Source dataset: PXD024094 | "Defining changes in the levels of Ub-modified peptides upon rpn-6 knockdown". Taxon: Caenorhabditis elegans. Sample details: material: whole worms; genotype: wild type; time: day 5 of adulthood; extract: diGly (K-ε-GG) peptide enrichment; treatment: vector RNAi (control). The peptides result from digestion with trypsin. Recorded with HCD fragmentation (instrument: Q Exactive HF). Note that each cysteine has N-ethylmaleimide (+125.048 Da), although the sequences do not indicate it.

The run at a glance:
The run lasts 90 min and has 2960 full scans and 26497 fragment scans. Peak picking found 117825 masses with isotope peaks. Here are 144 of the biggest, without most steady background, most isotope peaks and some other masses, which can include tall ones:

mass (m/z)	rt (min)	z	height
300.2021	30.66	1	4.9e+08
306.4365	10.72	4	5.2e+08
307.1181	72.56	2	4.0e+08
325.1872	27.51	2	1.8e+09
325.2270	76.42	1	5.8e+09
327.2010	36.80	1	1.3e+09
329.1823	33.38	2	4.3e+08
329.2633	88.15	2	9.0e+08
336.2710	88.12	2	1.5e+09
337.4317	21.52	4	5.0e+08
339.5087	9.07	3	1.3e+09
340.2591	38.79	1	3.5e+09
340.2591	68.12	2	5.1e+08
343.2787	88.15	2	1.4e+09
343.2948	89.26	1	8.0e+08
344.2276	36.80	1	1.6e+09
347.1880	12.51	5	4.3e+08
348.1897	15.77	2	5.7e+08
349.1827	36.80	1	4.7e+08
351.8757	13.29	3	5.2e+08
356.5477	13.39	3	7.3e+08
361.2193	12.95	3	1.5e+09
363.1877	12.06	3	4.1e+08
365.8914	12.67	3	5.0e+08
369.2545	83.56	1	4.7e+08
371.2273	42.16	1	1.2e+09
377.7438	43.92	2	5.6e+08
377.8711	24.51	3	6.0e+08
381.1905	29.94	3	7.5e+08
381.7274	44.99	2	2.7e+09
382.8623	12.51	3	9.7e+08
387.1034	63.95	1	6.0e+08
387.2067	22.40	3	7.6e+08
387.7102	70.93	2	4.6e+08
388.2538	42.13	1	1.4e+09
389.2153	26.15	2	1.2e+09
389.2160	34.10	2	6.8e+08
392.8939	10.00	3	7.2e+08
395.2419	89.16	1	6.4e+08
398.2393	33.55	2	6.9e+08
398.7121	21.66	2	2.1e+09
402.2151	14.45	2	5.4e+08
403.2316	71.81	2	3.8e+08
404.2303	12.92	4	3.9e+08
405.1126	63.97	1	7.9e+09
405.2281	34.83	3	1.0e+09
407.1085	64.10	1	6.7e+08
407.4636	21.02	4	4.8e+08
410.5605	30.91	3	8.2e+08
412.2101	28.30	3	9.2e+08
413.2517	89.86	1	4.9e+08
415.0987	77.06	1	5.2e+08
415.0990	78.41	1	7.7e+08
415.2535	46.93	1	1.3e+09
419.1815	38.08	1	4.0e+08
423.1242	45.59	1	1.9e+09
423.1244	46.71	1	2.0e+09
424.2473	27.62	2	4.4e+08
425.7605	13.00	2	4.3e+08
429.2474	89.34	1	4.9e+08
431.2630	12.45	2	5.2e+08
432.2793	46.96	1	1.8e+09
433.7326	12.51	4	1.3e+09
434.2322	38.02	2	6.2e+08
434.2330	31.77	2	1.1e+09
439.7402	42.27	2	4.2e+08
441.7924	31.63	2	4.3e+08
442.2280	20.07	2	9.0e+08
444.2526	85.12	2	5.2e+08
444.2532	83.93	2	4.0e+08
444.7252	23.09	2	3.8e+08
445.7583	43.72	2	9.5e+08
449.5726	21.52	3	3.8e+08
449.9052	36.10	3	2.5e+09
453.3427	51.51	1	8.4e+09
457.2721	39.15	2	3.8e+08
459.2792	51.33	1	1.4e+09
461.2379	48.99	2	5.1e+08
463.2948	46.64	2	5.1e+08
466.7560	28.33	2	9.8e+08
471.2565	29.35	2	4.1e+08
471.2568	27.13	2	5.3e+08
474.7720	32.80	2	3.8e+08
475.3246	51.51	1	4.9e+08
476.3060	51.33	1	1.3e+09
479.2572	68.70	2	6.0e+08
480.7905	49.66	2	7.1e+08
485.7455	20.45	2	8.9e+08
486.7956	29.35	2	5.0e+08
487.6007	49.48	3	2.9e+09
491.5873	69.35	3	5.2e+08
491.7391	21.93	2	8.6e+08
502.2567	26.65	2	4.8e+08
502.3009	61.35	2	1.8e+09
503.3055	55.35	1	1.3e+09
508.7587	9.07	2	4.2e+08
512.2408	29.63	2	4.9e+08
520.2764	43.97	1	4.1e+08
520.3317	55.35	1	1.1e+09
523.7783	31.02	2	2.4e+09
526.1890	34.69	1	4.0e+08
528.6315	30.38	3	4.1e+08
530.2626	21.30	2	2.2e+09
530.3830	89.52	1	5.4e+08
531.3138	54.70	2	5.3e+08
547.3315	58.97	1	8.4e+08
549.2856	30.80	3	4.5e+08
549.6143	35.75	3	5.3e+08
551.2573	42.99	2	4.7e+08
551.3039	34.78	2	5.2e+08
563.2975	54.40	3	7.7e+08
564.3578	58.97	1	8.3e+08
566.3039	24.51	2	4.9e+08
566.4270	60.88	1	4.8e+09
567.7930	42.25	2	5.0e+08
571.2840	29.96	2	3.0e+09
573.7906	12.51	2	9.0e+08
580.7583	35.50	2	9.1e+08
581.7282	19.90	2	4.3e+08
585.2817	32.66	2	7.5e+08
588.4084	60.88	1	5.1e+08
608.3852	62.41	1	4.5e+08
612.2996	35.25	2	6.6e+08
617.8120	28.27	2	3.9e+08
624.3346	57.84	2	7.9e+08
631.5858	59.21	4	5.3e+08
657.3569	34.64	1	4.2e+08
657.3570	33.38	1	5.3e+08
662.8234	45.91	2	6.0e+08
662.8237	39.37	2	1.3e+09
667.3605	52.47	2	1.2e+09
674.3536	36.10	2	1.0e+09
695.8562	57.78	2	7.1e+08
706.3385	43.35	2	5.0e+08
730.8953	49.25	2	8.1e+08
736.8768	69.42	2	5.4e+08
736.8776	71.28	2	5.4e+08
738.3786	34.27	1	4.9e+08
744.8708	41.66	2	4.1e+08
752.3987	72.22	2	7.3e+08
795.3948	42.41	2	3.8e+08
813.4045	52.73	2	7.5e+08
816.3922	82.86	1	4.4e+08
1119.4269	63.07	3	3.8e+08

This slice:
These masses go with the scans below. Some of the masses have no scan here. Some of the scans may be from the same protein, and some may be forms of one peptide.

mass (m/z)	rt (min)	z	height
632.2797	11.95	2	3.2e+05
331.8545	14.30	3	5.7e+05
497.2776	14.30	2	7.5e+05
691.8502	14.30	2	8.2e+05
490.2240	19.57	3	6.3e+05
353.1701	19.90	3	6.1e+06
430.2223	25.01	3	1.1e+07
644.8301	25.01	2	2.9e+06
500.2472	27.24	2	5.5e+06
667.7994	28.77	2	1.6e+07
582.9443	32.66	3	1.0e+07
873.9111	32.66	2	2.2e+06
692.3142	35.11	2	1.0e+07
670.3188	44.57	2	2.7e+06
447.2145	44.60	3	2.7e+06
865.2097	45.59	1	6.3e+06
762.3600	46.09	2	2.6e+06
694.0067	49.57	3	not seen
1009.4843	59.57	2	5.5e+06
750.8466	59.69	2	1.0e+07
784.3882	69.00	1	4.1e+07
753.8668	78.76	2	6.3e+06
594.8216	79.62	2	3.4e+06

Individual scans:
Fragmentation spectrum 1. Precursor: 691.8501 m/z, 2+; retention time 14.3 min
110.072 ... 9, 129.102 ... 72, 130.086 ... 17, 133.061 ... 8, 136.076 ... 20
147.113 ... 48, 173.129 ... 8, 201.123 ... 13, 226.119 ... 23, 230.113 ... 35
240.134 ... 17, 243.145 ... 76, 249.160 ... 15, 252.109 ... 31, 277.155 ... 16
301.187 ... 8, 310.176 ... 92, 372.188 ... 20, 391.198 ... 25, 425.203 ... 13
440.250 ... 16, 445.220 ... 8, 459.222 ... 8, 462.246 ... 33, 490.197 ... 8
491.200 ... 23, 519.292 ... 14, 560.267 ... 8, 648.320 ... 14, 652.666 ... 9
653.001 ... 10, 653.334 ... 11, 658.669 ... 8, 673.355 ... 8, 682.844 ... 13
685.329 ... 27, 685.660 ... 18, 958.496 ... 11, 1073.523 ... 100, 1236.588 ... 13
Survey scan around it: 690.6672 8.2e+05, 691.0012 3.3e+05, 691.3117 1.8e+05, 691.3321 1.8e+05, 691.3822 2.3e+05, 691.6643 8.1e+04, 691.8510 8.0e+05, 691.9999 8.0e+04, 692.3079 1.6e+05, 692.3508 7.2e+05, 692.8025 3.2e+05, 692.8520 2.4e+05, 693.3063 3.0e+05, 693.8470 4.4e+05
Explained peaks: 147.11: y1; 310.18: y2; 425.20: y3; 958.50: b7; 1073.52: b8; 1236.59: b9; 129.10: y1-18; 130.09: y1-17; 682.84: precursor-18^2; 136.08: imm. Y
Hits:
1) TREEK(+114.04)TVDYK [moderate]

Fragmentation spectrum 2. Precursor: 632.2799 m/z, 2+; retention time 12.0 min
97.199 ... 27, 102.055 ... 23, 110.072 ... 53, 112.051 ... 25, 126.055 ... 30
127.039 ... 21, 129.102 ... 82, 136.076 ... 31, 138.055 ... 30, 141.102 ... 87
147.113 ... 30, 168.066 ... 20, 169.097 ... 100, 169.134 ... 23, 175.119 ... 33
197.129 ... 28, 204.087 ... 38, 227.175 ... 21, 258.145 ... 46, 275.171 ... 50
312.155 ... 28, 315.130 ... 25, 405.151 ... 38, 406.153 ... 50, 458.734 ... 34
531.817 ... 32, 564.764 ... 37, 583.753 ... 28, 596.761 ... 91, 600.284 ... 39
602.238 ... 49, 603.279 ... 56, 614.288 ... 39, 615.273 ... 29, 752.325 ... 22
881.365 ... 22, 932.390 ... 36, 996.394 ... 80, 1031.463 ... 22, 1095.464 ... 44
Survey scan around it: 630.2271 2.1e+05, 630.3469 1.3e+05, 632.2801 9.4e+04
Explained peaks: 147.11: y1; 275.17: y2; 752.33: y6; 881.37: y7; 996.39: y8; 1095.46: y9; 596.76: y10^2; 169.10: b2; 129.10: y1-18; 258.15: y2-17; 932.39: y8-64; 1031.46: y9-64; 564.76: y10-64^2; 141.10: a2; 600.28: precursor-64^2; 312.16: internal-PVD; 102.06: imm. E
Hits:
1) APVDEM(+15.99)SQDQK [very strong]

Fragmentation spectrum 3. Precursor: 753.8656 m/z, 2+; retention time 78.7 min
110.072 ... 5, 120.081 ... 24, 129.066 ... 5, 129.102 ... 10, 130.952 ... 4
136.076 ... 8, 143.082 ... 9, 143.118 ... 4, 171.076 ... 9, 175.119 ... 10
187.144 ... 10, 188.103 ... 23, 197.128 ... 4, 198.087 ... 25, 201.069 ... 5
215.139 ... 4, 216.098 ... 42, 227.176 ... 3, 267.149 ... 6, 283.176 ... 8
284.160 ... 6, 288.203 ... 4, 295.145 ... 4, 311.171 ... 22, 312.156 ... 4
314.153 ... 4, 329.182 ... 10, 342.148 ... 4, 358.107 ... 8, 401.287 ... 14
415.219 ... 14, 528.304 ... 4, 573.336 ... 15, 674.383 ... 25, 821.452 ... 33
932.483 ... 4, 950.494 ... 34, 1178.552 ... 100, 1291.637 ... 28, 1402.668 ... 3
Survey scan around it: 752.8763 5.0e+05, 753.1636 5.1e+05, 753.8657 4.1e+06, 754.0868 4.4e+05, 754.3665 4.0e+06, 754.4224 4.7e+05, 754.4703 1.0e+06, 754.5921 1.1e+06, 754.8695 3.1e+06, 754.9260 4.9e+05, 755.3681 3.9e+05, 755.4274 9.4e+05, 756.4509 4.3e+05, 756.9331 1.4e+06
Explained peaks: 175.12: y1; 288.20: y2; 401.29: y3; 573.34: y5; 674.38: y6; 821.45: y7; 950.49: y8; 1178.55: y9; 1291.64: y10; 216.10: b2; 329.18: b3; 932.48: y8-18; 198.09: b2-18; 311.17: b3-18; 312.16: b3-17; 188.10: a2; 187.14: internal-TI-28; 197.13: internal-TI-18; 215.14: internal-TI; 227.18: internal-IL; 314.15: internal-IC-28; 342.15: internal-IC; 358.11: internal-CE; 120.08: imm. F
Hits:
1) NTICEFTGDILR [very strong]

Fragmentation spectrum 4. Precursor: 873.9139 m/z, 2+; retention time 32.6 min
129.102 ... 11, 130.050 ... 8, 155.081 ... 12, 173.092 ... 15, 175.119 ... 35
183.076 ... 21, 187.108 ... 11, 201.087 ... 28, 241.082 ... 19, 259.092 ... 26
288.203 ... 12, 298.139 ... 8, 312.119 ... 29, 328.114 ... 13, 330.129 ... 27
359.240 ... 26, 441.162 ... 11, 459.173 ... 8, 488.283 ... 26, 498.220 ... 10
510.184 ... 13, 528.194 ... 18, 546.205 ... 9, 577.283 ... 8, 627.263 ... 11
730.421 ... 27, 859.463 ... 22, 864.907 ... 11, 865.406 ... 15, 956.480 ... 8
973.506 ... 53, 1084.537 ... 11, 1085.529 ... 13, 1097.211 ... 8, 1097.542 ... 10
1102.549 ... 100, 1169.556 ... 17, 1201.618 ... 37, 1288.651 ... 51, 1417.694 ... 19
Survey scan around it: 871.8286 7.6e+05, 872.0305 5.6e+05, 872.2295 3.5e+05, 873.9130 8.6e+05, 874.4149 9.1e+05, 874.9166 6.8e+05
Explained peaks: 175.12: y1; 288.20: y2; 359.24: y3; 488.28: y4; 730.42: y5; 859.46: y6; 973.51: y7; 1102.55: y8; 1201.62: y9; 1288.65: y10; 1417.69: y11; 201.09: b2; 330.13: b3; 459.17: b4; 546.21: b5; 956.48: y7-17; 1084.54: y8-18; 1085.53: y8-17; 183.08: b2-18; 312.12: b3-18; 441.16: b4-18; 528.19: b5-18; 627.26: b6-18; 173.09: a2; 864.91: precursor-18^2; 187.11: internal-SV; 241.08: internal-EE-18; 259.09: internal-EE; 865.41: precursor-18^2 M+1
Hits:
1) EAEESVENEK(+114.04)EAIR [very strong]

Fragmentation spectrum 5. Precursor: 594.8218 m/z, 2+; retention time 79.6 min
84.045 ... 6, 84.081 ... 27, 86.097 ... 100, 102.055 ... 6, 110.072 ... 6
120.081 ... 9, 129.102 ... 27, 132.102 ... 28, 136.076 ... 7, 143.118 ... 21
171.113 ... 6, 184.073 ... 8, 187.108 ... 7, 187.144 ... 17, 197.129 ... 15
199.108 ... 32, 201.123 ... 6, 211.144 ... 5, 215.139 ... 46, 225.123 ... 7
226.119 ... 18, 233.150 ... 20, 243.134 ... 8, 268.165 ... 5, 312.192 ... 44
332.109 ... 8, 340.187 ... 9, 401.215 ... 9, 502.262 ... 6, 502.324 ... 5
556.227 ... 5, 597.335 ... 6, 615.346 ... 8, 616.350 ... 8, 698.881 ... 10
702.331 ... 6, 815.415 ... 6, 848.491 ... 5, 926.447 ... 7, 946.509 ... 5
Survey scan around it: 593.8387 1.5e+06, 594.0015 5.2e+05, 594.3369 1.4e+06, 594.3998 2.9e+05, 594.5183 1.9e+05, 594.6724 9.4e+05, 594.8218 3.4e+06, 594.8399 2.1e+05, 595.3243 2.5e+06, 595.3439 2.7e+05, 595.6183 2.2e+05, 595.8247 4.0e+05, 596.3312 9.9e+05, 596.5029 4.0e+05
Explained peaks: 132.10: y1; 502.32: y4; 946.51: y8; 243.13: b2; 815.42: b7; 225.12: b2-18; 556.23: b5-18; 926.45: b8-18; 102.06: a1; 215.14: a2; 332.11: internal-SDE; 84.05: imm. E-18; 84.08: imm. K-17; 86.10: imm. L/I
Hits:
1) ELSDELKELL [moderate]

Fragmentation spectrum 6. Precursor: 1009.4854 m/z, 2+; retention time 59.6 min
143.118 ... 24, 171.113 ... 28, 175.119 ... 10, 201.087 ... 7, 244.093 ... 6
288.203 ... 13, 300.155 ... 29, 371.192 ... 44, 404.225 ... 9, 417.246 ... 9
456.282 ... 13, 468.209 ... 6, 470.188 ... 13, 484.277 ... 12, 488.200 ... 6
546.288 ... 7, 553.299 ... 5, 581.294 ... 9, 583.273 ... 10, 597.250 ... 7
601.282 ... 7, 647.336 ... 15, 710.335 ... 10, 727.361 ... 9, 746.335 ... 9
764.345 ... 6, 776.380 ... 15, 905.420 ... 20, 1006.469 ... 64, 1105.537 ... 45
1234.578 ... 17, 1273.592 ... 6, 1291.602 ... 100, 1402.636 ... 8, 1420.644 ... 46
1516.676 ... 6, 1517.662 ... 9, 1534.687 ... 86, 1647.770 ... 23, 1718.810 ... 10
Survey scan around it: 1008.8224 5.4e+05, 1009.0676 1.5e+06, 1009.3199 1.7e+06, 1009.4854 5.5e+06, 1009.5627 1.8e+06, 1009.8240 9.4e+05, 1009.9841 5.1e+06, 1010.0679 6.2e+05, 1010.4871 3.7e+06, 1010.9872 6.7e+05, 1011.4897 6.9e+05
Explained peaks: 175.12: y1; 288.20: y2; 417.25: y3; 546.29: y4; 647.34: y5; 776.38: y6; 905.42: y7; 1006.47: y8; 1105.54: y9; 1234.58: y10; 1291.60: y11; 1420.64: y12; 1534.69: y13; 1647.77: y14; 1718.81: y15; 171.11: b2; 300.16: b3; 371.19: b4; 484.28: b5; 727.36: b7; 1273.59: y11-18; 1402.64: y12-18; 1516.68: y13-18; 1517.66: y13-17; 581.29: b6-17; 710.34: b7-17; 143.12: a2; 456.28: a5; 201.09: internal-EA; 244.09: internal-NE
Hits:
1) GIEALNEGEVTEETEEIR [very strong]

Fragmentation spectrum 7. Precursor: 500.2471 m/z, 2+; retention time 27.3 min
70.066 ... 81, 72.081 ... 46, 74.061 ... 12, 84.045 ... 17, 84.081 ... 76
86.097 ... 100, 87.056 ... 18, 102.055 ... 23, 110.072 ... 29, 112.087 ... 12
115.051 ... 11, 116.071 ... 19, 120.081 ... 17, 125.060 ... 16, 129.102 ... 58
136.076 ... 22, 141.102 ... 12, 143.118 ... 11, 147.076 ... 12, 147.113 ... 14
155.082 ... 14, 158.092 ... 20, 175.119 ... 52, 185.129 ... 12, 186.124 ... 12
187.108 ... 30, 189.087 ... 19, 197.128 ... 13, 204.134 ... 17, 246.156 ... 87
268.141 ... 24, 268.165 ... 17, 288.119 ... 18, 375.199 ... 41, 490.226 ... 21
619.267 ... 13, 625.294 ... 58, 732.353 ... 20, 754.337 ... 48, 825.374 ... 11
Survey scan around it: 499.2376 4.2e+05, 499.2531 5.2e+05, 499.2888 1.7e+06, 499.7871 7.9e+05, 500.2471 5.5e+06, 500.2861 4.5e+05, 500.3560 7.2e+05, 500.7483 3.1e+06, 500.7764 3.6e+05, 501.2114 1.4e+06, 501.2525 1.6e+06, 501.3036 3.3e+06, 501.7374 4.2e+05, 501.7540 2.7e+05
Explained peaks: 175.12: y1; 246.16: y2; 375.20: y3; 490.23: y4; 619.27: y5; 732.35: y6; 268.14: b2; 625.29: b5; 754.34: b6; 825.37: b7; 158.09: y1-17; 84.05: a1; 86.10: imm. L/I; 102.06: imm. E; 112.09: imm. R-17
Hits:
1) (-17.03)-QRLEDEAR [very strong]

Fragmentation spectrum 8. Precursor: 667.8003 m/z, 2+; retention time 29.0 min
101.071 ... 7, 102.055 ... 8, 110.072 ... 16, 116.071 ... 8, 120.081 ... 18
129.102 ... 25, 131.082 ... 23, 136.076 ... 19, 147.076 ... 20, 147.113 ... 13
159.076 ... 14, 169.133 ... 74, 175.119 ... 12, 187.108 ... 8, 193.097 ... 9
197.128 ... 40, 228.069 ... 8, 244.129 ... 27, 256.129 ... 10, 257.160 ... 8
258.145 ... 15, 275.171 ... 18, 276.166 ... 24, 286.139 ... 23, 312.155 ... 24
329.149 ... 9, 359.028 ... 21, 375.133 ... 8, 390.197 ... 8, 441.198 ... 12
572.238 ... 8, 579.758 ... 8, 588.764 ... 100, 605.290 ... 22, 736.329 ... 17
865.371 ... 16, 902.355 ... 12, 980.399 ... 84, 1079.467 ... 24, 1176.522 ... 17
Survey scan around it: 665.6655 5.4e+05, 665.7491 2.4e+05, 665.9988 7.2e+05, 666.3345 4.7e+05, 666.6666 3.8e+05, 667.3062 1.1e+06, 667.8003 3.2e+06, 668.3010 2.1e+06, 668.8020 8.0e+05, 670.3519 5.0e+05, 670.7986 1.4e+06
Explained peaks: 147.11: y1; 275.17: y2; 390.20: y3; 605.29: y5; 736.33: y6; 865.37: y7; 980.40: y8; 1079.47: y9; 1176.52: y10; 588.76: y10^2; 159.08: b2; 256.13: b3; 129.10: y1-18; 257.16: y2-18; 258.15: y2-17; 579.76: y10-18^2; 131.08: a2; 169.13: internal-PV-28; 197.13: internal-PV; 312.16: internal-PVD; 441.20: internal-PVDE; 572.24: internal-PVDEM; 101.07: imm. Q; 102.06: imm. E
Hits:
1) SAPVDEMSQDQK [very strong]

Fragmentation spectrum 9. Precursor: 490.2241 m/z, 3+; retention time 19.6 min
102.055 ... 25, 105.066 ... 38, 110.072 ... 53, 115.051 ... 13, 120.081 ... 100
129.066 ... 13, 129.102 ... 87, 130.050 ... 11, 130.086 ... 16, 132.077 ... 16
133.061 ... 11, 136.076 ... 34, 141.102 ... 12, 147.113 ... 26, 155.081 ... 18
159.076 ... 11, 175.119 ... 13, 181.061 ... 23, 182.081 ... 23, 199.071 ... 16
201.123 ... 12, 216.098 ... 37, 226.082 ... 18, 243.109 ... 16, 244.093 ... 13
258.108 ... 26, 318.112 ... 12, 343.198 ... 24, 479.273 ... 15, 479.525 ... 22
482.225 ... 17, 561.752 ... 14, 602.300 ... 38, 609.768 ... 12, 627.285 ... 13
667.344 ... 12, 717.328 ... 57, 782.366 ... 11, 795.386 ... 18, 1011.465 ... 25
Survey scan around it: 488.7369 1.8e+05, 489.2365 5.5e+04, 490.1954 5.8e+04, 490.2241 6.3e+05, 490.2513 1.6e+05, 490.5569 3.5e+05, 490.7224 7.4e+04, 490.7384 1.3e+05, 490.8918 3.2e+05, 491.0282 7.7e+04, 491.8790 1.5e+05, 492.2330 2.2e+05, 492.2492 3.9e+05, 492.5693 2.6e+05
Explained peaks: 147.11: y1; 795.39: y6; 1011.47: y8; 627.29: y10^2; 216.10: b2; 129.10: y1-18; 130.09: y1-17; 561.75: y9-17^2; 199.07: b2-17; 102.06: imm. E; 120.08: imm. F
Hits:
1) SQNQSEDEEFKK [strong]

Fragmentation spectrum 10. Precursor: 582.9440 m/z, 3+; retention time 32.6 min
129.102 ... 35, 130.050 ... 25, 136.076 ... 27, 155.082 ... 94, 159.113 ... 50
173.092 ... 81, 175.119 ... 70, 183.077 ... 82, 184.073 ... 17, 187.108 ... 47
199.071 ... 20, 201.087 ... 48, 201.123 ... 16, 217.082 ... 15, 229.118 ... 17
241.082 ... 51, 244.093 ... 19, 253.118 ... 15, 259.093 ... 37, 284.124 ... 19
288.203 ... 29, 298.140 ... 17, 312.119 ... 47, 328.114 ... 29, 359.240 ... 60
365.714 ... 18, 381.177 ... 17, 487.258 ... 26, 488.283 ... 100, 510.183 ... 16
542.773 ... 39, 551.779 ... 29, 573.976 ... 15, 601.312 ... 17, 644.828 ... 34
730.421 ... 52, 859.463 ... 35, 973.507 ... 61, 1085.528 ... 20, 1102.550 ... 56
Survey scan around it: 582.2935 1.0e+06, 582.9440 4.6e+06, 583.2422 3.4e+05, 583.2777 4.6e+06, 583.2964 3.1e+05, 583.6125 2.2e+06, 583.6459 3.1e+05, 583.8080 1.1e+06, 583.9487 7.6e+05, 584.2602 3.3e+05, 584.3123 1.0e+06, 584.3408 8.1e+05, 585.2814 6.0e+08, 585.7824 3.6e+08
The same neutral mass as scan 4, in a different charge state and at about the same time. Recurring here: that scan's y1, y2, y3, y4, y5, y6, y7 and y8.
Explained peaks: 175.12: y1; 288.20: y2; 359.24: y3; 488.28: y4; 730.42: y5; 365.71: y5^2; 859.46: y6; 973.51: y7; 487.26: y7^2; 1102.55: y8; 551.78: y8^2; 601.31: y9^2; 644.83: y10^2; 201.09: b2; 1085.53: y8-17; 542.77: y8-18^2; 183.08: b2-18; 312.12: b3-18; 173.09: a2; 159.11: internal-SV-28; 187.11: internal-SV; 199.07: internal-ES-18; 201.12: internal-VE-28; 217.08: internal-ES; 229.12: internal-VE; 241.08: internal-EE-18; 244.09: internal-EN; 259.09: internal-EE
Hits:
1) EAEESVENEK(+114.04)EAIR [very strong]

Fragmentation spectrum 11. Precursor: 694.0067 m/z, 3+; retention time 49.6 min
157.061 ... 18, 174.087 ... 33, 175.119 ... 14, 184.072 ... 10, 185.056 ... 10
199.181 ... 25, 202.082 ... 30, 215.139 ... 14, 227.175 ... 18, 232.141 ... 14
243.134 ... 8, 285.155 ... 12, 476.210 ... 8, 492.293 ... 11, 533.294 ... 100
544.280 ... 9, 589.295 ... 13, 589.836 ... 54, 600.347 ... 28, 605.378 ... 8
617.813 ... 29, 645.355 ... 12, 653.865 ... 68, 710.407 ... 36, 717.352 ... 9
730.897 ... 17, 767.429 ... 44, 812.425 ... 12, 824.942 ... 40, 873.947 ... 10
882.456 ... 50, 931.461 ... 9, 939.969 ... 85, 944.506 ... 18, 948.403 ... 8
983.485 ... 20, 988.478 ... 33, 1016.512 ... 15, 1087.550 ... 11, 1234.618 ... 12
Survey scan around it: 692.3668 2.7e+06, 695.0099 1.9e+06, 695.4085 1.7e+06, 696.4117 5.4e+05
Explained peaks: 175.12: y1; 600.35: y5; 812.43: y7; 533.29: y9^2; 589.84: y10^2; 653.87: y11^2; 710.41: y12^2; 767.43: y13^2; 824.94: y14^2; 882.46: y15^2; 939.97: y16^2; 983.49: y17^2; 202.08: b2; 645.36: y11-17^2; 873.95: y15-17^2; 931.46: y16-17^2; 184.07: b2-18; 185.06: b2-17; 174.09: a2
Hits:
1) NSDDDNLQIPRPDTVPQR [very strong]

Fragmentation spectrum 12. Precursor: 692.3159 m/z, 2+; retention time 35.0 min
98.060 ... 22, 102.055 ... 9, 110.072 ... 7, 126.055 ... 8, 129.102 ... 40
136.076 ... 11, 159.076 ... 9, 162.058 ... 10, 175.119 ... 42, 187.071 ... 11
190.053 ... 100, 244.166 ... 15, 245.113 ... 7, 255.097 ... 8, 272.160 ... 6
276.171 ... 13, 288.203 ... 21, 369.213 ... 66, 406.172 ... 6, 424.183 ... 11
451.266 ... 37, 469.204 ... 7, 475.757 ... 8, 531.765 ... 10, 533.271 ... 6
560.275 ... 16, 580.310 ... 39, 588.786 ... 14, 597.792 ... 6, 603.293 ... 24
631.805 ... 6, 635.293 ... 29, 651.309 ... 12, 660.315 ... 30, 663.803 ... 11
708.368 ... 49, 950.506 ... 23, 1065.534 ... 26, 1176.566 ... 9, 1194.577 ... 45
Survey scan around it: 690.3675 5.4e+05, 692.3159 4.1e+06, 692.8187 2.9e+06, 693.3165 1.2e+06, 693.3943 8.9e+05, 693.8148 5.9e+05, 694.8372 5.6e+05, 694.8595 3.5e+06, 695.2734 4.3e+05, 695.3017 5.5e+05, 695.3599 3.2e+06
Explained peaks: 175.12: y1; 288.20: y2; 451.27: y3; 580.31: y4; 708.37: y5; 950.51: y6; 475.76: y6^2; 1065.53: y7; 533.27: y7^2; 1194.58: y8; 597.79: y8^2; 190.05: b1; 1176.57: y8-18; 588.79: y8-18^2; 255.10: b2-64; 162.06: a1; 660.32: precursor-64^2; 102.06: imm. E; 136.08: imm. Y
Hits:
1) (+42.01)-M(+15.99)EDK(+114.04)QEYLR [very strong]

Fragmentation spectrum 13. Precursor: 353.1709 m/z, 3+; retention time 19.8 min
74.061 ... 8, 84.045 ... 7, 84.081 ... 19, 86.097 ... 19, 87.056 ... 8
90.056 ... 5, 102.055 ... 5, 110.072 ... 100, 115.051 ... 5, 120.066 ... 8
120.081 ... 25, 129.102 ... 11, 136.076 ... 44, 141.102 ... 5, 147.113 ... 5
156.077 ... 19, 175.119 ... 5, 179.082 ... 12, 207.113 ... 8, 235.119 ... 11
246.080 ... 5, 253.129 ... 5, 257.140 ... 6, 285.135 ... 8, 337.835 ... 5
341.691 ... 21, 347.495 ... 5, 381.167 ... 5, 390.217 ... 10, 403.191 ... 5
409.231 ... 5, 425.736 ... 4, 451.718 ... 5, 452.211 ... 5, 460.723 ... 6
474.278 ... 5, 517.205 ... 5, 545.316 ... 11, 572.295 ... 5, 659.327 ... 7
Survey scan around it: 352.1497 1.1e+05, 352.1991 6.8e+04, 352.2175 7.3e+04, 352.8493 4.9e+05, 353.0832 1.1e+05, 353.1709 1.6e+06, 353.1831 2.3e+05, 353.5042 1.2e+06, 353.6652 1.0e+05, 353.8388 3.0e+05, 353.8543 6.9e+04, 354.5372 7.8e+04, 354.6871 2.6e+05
Explained peaks: 156.08: y1; 253.13: y2; 409.23: y3; 572.30: y4; 659.33: y5; 460.72: y7^2; 285.14: b2; 403.19: b6^2; 451.72: b7^2; 235.12: y2-18; 452.21: y7-17^2; 381.17: b3-18; 257.14: a2; 347.50: precursor-17^3; 87.06: imm. N; 110.07: imm. H; 120.08: imm. F; 136.08: imm. Y
Hits:
1) HFNSYRPH [very strong]

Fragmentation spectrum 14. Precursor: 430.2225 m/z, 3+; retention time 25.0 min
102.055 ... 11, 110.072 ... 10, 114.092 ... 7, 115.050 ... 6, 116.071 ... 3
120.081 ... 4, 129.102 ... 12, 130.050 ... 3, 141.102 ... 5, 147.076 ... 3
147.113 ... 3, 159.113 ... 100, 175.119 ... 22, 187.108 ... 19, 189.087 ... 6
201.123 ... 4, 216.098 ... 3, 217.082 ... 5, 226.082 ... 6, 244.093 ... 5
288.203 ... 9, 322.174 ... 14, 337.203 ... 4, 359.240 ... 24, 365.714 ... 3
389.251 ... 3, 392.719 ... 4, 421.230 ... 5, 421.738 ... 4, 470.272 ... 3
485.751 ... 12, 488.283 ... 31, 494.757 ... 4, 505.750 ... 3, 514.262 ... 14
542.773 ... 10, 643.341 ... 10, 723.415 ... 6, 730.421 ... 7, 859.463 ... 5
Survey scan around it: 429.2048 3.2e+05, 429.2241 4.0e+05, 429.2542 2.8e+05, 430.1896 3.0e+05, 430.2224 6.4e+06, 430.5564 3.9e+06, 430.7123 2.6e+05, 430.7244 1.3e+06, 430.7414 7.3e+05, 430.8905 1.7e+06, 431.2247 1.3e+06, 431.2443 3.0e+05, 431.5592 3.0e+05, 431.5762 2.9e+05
Compared with scan 10, the neutral mass is about 458.16 Da lighter. The peaks in common include that scan's y1, y2, y3, y4, y5, y5^2 and y6.
Explained peaks: 175.12: y1; 288.20: y2; 359.24: y3; 488.28: y4; 730.42: y5; 365.71: y5^2; 859.46: y6; 187.11: b2; 470.27: y4-18; 421.23: y6-18^2; 542.77: y8-18^2; 159.11: a2; 216.10: internal-EN-28; 226.08: internal-EN-18; 244.09: internal-EN; 102.06: imm. E
Hits:
1) SVENEK(+114.04)EAIR [very strong]

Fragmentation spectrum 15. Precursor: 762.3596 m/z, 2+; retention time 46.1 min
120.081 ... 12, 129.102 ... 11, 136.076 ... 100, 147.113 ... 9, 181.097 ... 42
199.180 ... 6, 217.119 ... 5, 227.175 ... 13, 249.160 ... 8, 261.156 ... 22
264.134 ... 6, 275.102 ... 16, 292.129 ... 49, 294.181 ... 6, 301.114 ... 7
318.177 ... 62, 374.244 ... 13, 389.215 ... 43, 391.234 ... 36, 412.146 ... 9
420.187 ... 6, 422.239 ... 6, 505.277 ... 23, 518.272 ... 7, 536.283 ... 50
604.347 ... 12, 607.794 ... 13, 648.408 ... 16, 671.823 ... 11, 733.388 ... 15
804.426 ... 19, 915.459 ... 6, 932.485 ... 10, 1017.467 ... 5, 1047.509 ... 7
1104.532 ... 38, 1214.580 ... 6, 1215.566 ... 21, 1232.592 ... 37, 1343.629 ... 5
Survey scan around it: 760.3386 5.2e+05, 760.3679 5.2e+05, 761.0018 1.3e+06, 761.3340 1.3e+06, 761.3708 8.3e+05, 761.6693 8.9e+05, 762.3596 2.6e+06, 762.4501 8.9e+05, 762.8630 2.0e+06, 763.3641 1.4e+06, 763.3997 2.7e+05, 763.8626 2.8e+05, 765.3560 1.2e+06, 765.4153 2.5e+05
Explained peaks: 147.11: y1; 294.18: y2; 391.23: y3; 505.28: y4; 604.35: y5; 733.39: y6; 804.43: y7; 932.49: y8; 1047.51: y9; 1104.53: y10; 1232.59: y11; 292.13: b2; 420.19: b3; 129.10: y1-18; 915.46: y8-17; 1214.58: y11-18; 1215.57: y11-17; 607.79: y11-18^2; 1343.63: y12-17; 671.82: y12-18^2; 275.10: b2-17; 264.13: a2; 301.11: internal-QGD; 120.08: imm. F; 136.08: imm. Y
Hits:
1) YQQGDQAEVNPFK [very strong]

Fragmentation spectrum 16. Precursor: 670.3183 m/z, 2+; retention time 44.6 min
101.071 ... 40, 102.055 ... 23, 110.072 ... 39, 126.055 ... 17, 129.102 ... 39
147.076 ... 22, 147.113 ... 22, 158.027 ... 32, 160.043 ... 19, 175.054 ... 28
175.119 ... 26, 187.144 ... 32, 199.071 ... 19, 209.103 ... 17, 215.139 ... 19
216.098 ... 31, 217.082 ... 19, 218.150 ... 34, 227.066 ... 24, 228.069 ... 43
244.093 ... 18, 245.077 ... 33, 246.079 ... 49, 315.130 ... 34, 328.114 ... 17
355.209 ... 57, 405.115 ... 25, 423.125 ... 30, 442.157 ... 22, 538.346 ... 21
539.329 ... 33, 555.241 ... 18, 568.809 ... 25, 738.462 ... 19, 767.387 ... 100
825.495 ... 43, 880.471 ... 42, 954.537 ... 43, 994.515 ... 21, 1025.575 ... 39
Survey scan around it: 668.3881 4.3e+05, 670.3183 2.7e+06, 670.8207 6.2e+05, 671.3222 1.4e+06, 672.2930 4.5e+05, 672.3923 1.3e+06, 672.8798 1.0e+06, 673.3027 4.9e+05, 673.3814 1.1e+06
Explained peaks: 147.11: y1; 218.15: y2; 355.21: y3; 539.33: y5; 767.39: y6; 880.47: y7; 994.52: y8; 245.08: b2; 129.10: y1-18; 227.07: b2-18; 328.11: b3-18; 442.16: b4-18; 555.24: b5-18; 102.06: a1; 217.08: a2; 209.10: internal-HA; 216.10: internal-TN; 110.07: imm. H
Hits:
1) EDTNLCAIHAK [very strong]

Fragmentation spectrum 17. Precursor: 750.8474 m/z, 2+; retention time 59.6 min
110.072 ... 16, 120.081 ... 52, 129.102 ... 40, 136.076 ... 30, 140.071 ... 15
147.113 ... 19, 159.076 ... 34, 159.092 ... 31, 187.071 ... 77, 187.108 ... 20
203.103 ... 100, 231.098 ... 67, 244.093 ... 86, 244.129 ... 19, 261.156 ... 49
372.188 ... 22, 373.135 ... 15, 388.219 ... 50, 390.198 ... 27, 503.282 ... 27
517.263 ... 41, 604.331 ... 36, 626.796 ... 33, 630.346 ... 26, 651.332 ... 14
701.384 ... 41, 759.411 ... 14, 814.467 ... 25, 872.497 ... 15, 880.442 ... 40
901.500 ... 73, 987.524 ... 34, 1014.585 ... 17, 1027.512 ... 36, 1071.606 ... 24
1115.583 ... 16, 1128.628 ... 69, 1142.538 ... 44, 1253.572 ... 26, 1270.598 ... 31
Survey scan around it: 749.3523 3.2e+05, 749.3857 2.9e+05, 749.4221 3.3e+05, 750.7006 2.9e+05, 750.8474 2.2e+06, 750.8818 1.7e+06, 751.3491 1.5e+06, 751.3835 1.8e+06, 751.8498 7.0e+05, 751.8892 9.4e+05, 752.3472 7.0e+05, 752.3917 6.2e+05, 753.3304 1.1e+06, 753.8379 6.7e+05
Explained peaks: 147.11: y1; 261.16: y2; 390.20: y3; 503.28: y4; 604.33: y5; 880.44: y7; 1027.51: y8; 1142.54: y9; 1270.60: y10; 231.10: b2; 129.10: y1-18; 244.13: y2-17; 372.19: y3-18; 1253.57: y10-17; 626.80: y10-18^2; 203.10: a2; 244.09: internal-QD; 373.14: internal-EQD; 120.08: imm. F
Hits:
1) TEQDFEFTLENK [very strong]

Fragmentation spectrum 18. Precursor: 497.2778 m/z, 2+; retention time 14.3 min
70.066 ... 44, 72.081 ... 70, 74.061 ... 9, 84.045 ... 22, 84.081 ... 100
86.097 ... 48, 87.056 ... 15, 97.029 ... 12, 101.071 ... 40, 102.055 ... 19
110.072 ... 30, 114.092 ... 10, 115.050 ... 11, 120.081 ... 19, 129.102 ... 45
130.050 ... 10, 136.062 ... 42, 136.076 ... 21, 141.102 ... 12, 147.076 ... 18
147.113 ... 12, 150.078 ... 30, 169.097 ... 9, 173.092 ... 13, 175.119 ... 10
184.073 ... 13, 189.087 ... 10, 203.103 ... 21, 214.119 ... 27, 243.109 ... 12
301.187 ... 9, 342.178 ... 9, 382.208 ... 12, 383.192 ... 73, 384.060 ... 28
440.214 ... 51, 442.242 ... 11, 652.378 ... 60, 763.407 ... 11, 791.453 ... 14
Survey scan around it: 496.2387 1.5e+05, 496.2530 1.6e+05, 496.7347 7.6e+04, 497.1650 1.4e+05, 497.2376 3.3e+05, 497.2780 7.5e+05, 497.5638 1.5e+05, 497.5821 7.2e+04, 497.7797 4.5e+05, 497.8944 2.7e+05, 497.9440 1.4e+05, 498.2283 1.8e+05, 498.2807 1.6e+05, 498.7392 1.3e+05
Explained peaks: 147.11: y1; 442.24: y4; 652.38: y6; 214.12: b2; 342.18: b3; 129.10: y1-18; 763.41: y7-17; 382.21: y7-17^2; 70.07: imm. P; 72.08: imm. V; 74.06: imm. T; 84.05: imm. Q-17; 84.08: imm. K-17; 86.10: imm. L/I; 87.06: imm. N; 101.07: imm. Q; 110.07: imm. H
Hits:
1) VNQPITGHK [strong]

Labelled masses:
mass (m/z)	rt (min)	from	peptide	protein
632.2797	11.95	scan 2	APVDEM(+15.99)SQDQK	vit-3 (or a close relative)
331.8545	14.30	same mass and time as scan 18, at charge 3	VNQPITGHK	vha-12
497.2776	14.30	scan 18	VNQPITGHK	vha-12
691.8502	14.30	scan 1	TREEK(+114.04)TVDYK (uncertain)	ajm-1, if the peptide is right
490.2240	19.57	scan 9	SQNQSEDEEFKK	bbln-1
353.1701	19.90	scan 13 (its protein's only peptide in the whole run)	HFNSYRPH	Uncharacterized protein (C9IY21) (rests on one peptide)
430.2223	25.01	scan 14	SVENEK(+114.04)EAIR	spg-20
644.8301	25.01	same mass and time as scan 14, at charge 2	SVENEK(+114.04)EAIR	spg-20
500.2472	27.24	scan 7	(-17.03)-QRLEDEAR	ajm-1
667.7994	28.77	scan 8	SAPVDEMSQDQK	vit-3 (or a close relative)
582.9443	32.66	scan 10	EAEESVENEK(+114.04)EAIR	spg-20
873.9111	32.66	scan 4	EAEESVENEK(+114.04)EAIR	spg-20
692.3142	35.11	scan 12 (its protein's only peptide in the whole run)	(+42.01)-M(+15.99)EDK(+114.04)QEYLR	col-42 (rests on one peptide)
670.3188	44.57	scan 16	EDTNLCAIHAK	his-71 (or a close relative)
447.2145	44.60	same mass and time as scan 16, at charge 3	EDTNLCAIHAK	his-71 (or a close relative)
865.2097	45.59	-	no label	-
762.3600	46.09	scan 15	YQQGDQAEVNPFK	vit-3
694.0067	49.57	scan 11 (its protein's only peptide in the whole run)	NSDDDNLQIPRPDTVPQR	ensa-1 (rests on one peptide)
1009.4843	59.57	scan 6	GIEALNEGEVTEETEEIR	bbln-1
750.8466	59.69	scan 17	TEQDFEFTLENK	vit-3 (or a close relative)
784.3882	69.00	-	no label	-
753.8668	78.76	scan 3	NTICEFTGDILR	vha-12
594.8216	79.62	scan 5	ELSDELKELL (uncertain)	vit-3 (or a close relative), if the peptide is right

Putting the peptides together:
- Scans 2, 8, 15 and 17: 4 peptides of Vitellogenin-3 (vit-3, Q9N4J2). These scans cover residues 149-160, 310-322 and 1003-1014 of its 1603 residues. 3 of the peptides could also come from a close relative. Scan 5 may belong here too.
- Scans 3 and 18: 2 peptides of V-type proton ATPase subunit B 1 (vha-12, Q19626). These scans cover residues 6-14 and 91-102 of its 491 residues.
- Scans 4, 10 and 14: 2 peptides of Inheritance of peroxisomes protein 1 (spg-20, O44735). These scans cover residues 98-111 of its 476 residues.
- Scans 6 and 9: 2 peptides of Bublin coiled-coil protein (bbln-1, Q18012). These scans cover residues 30-47 and 97-108 of its 125 residues.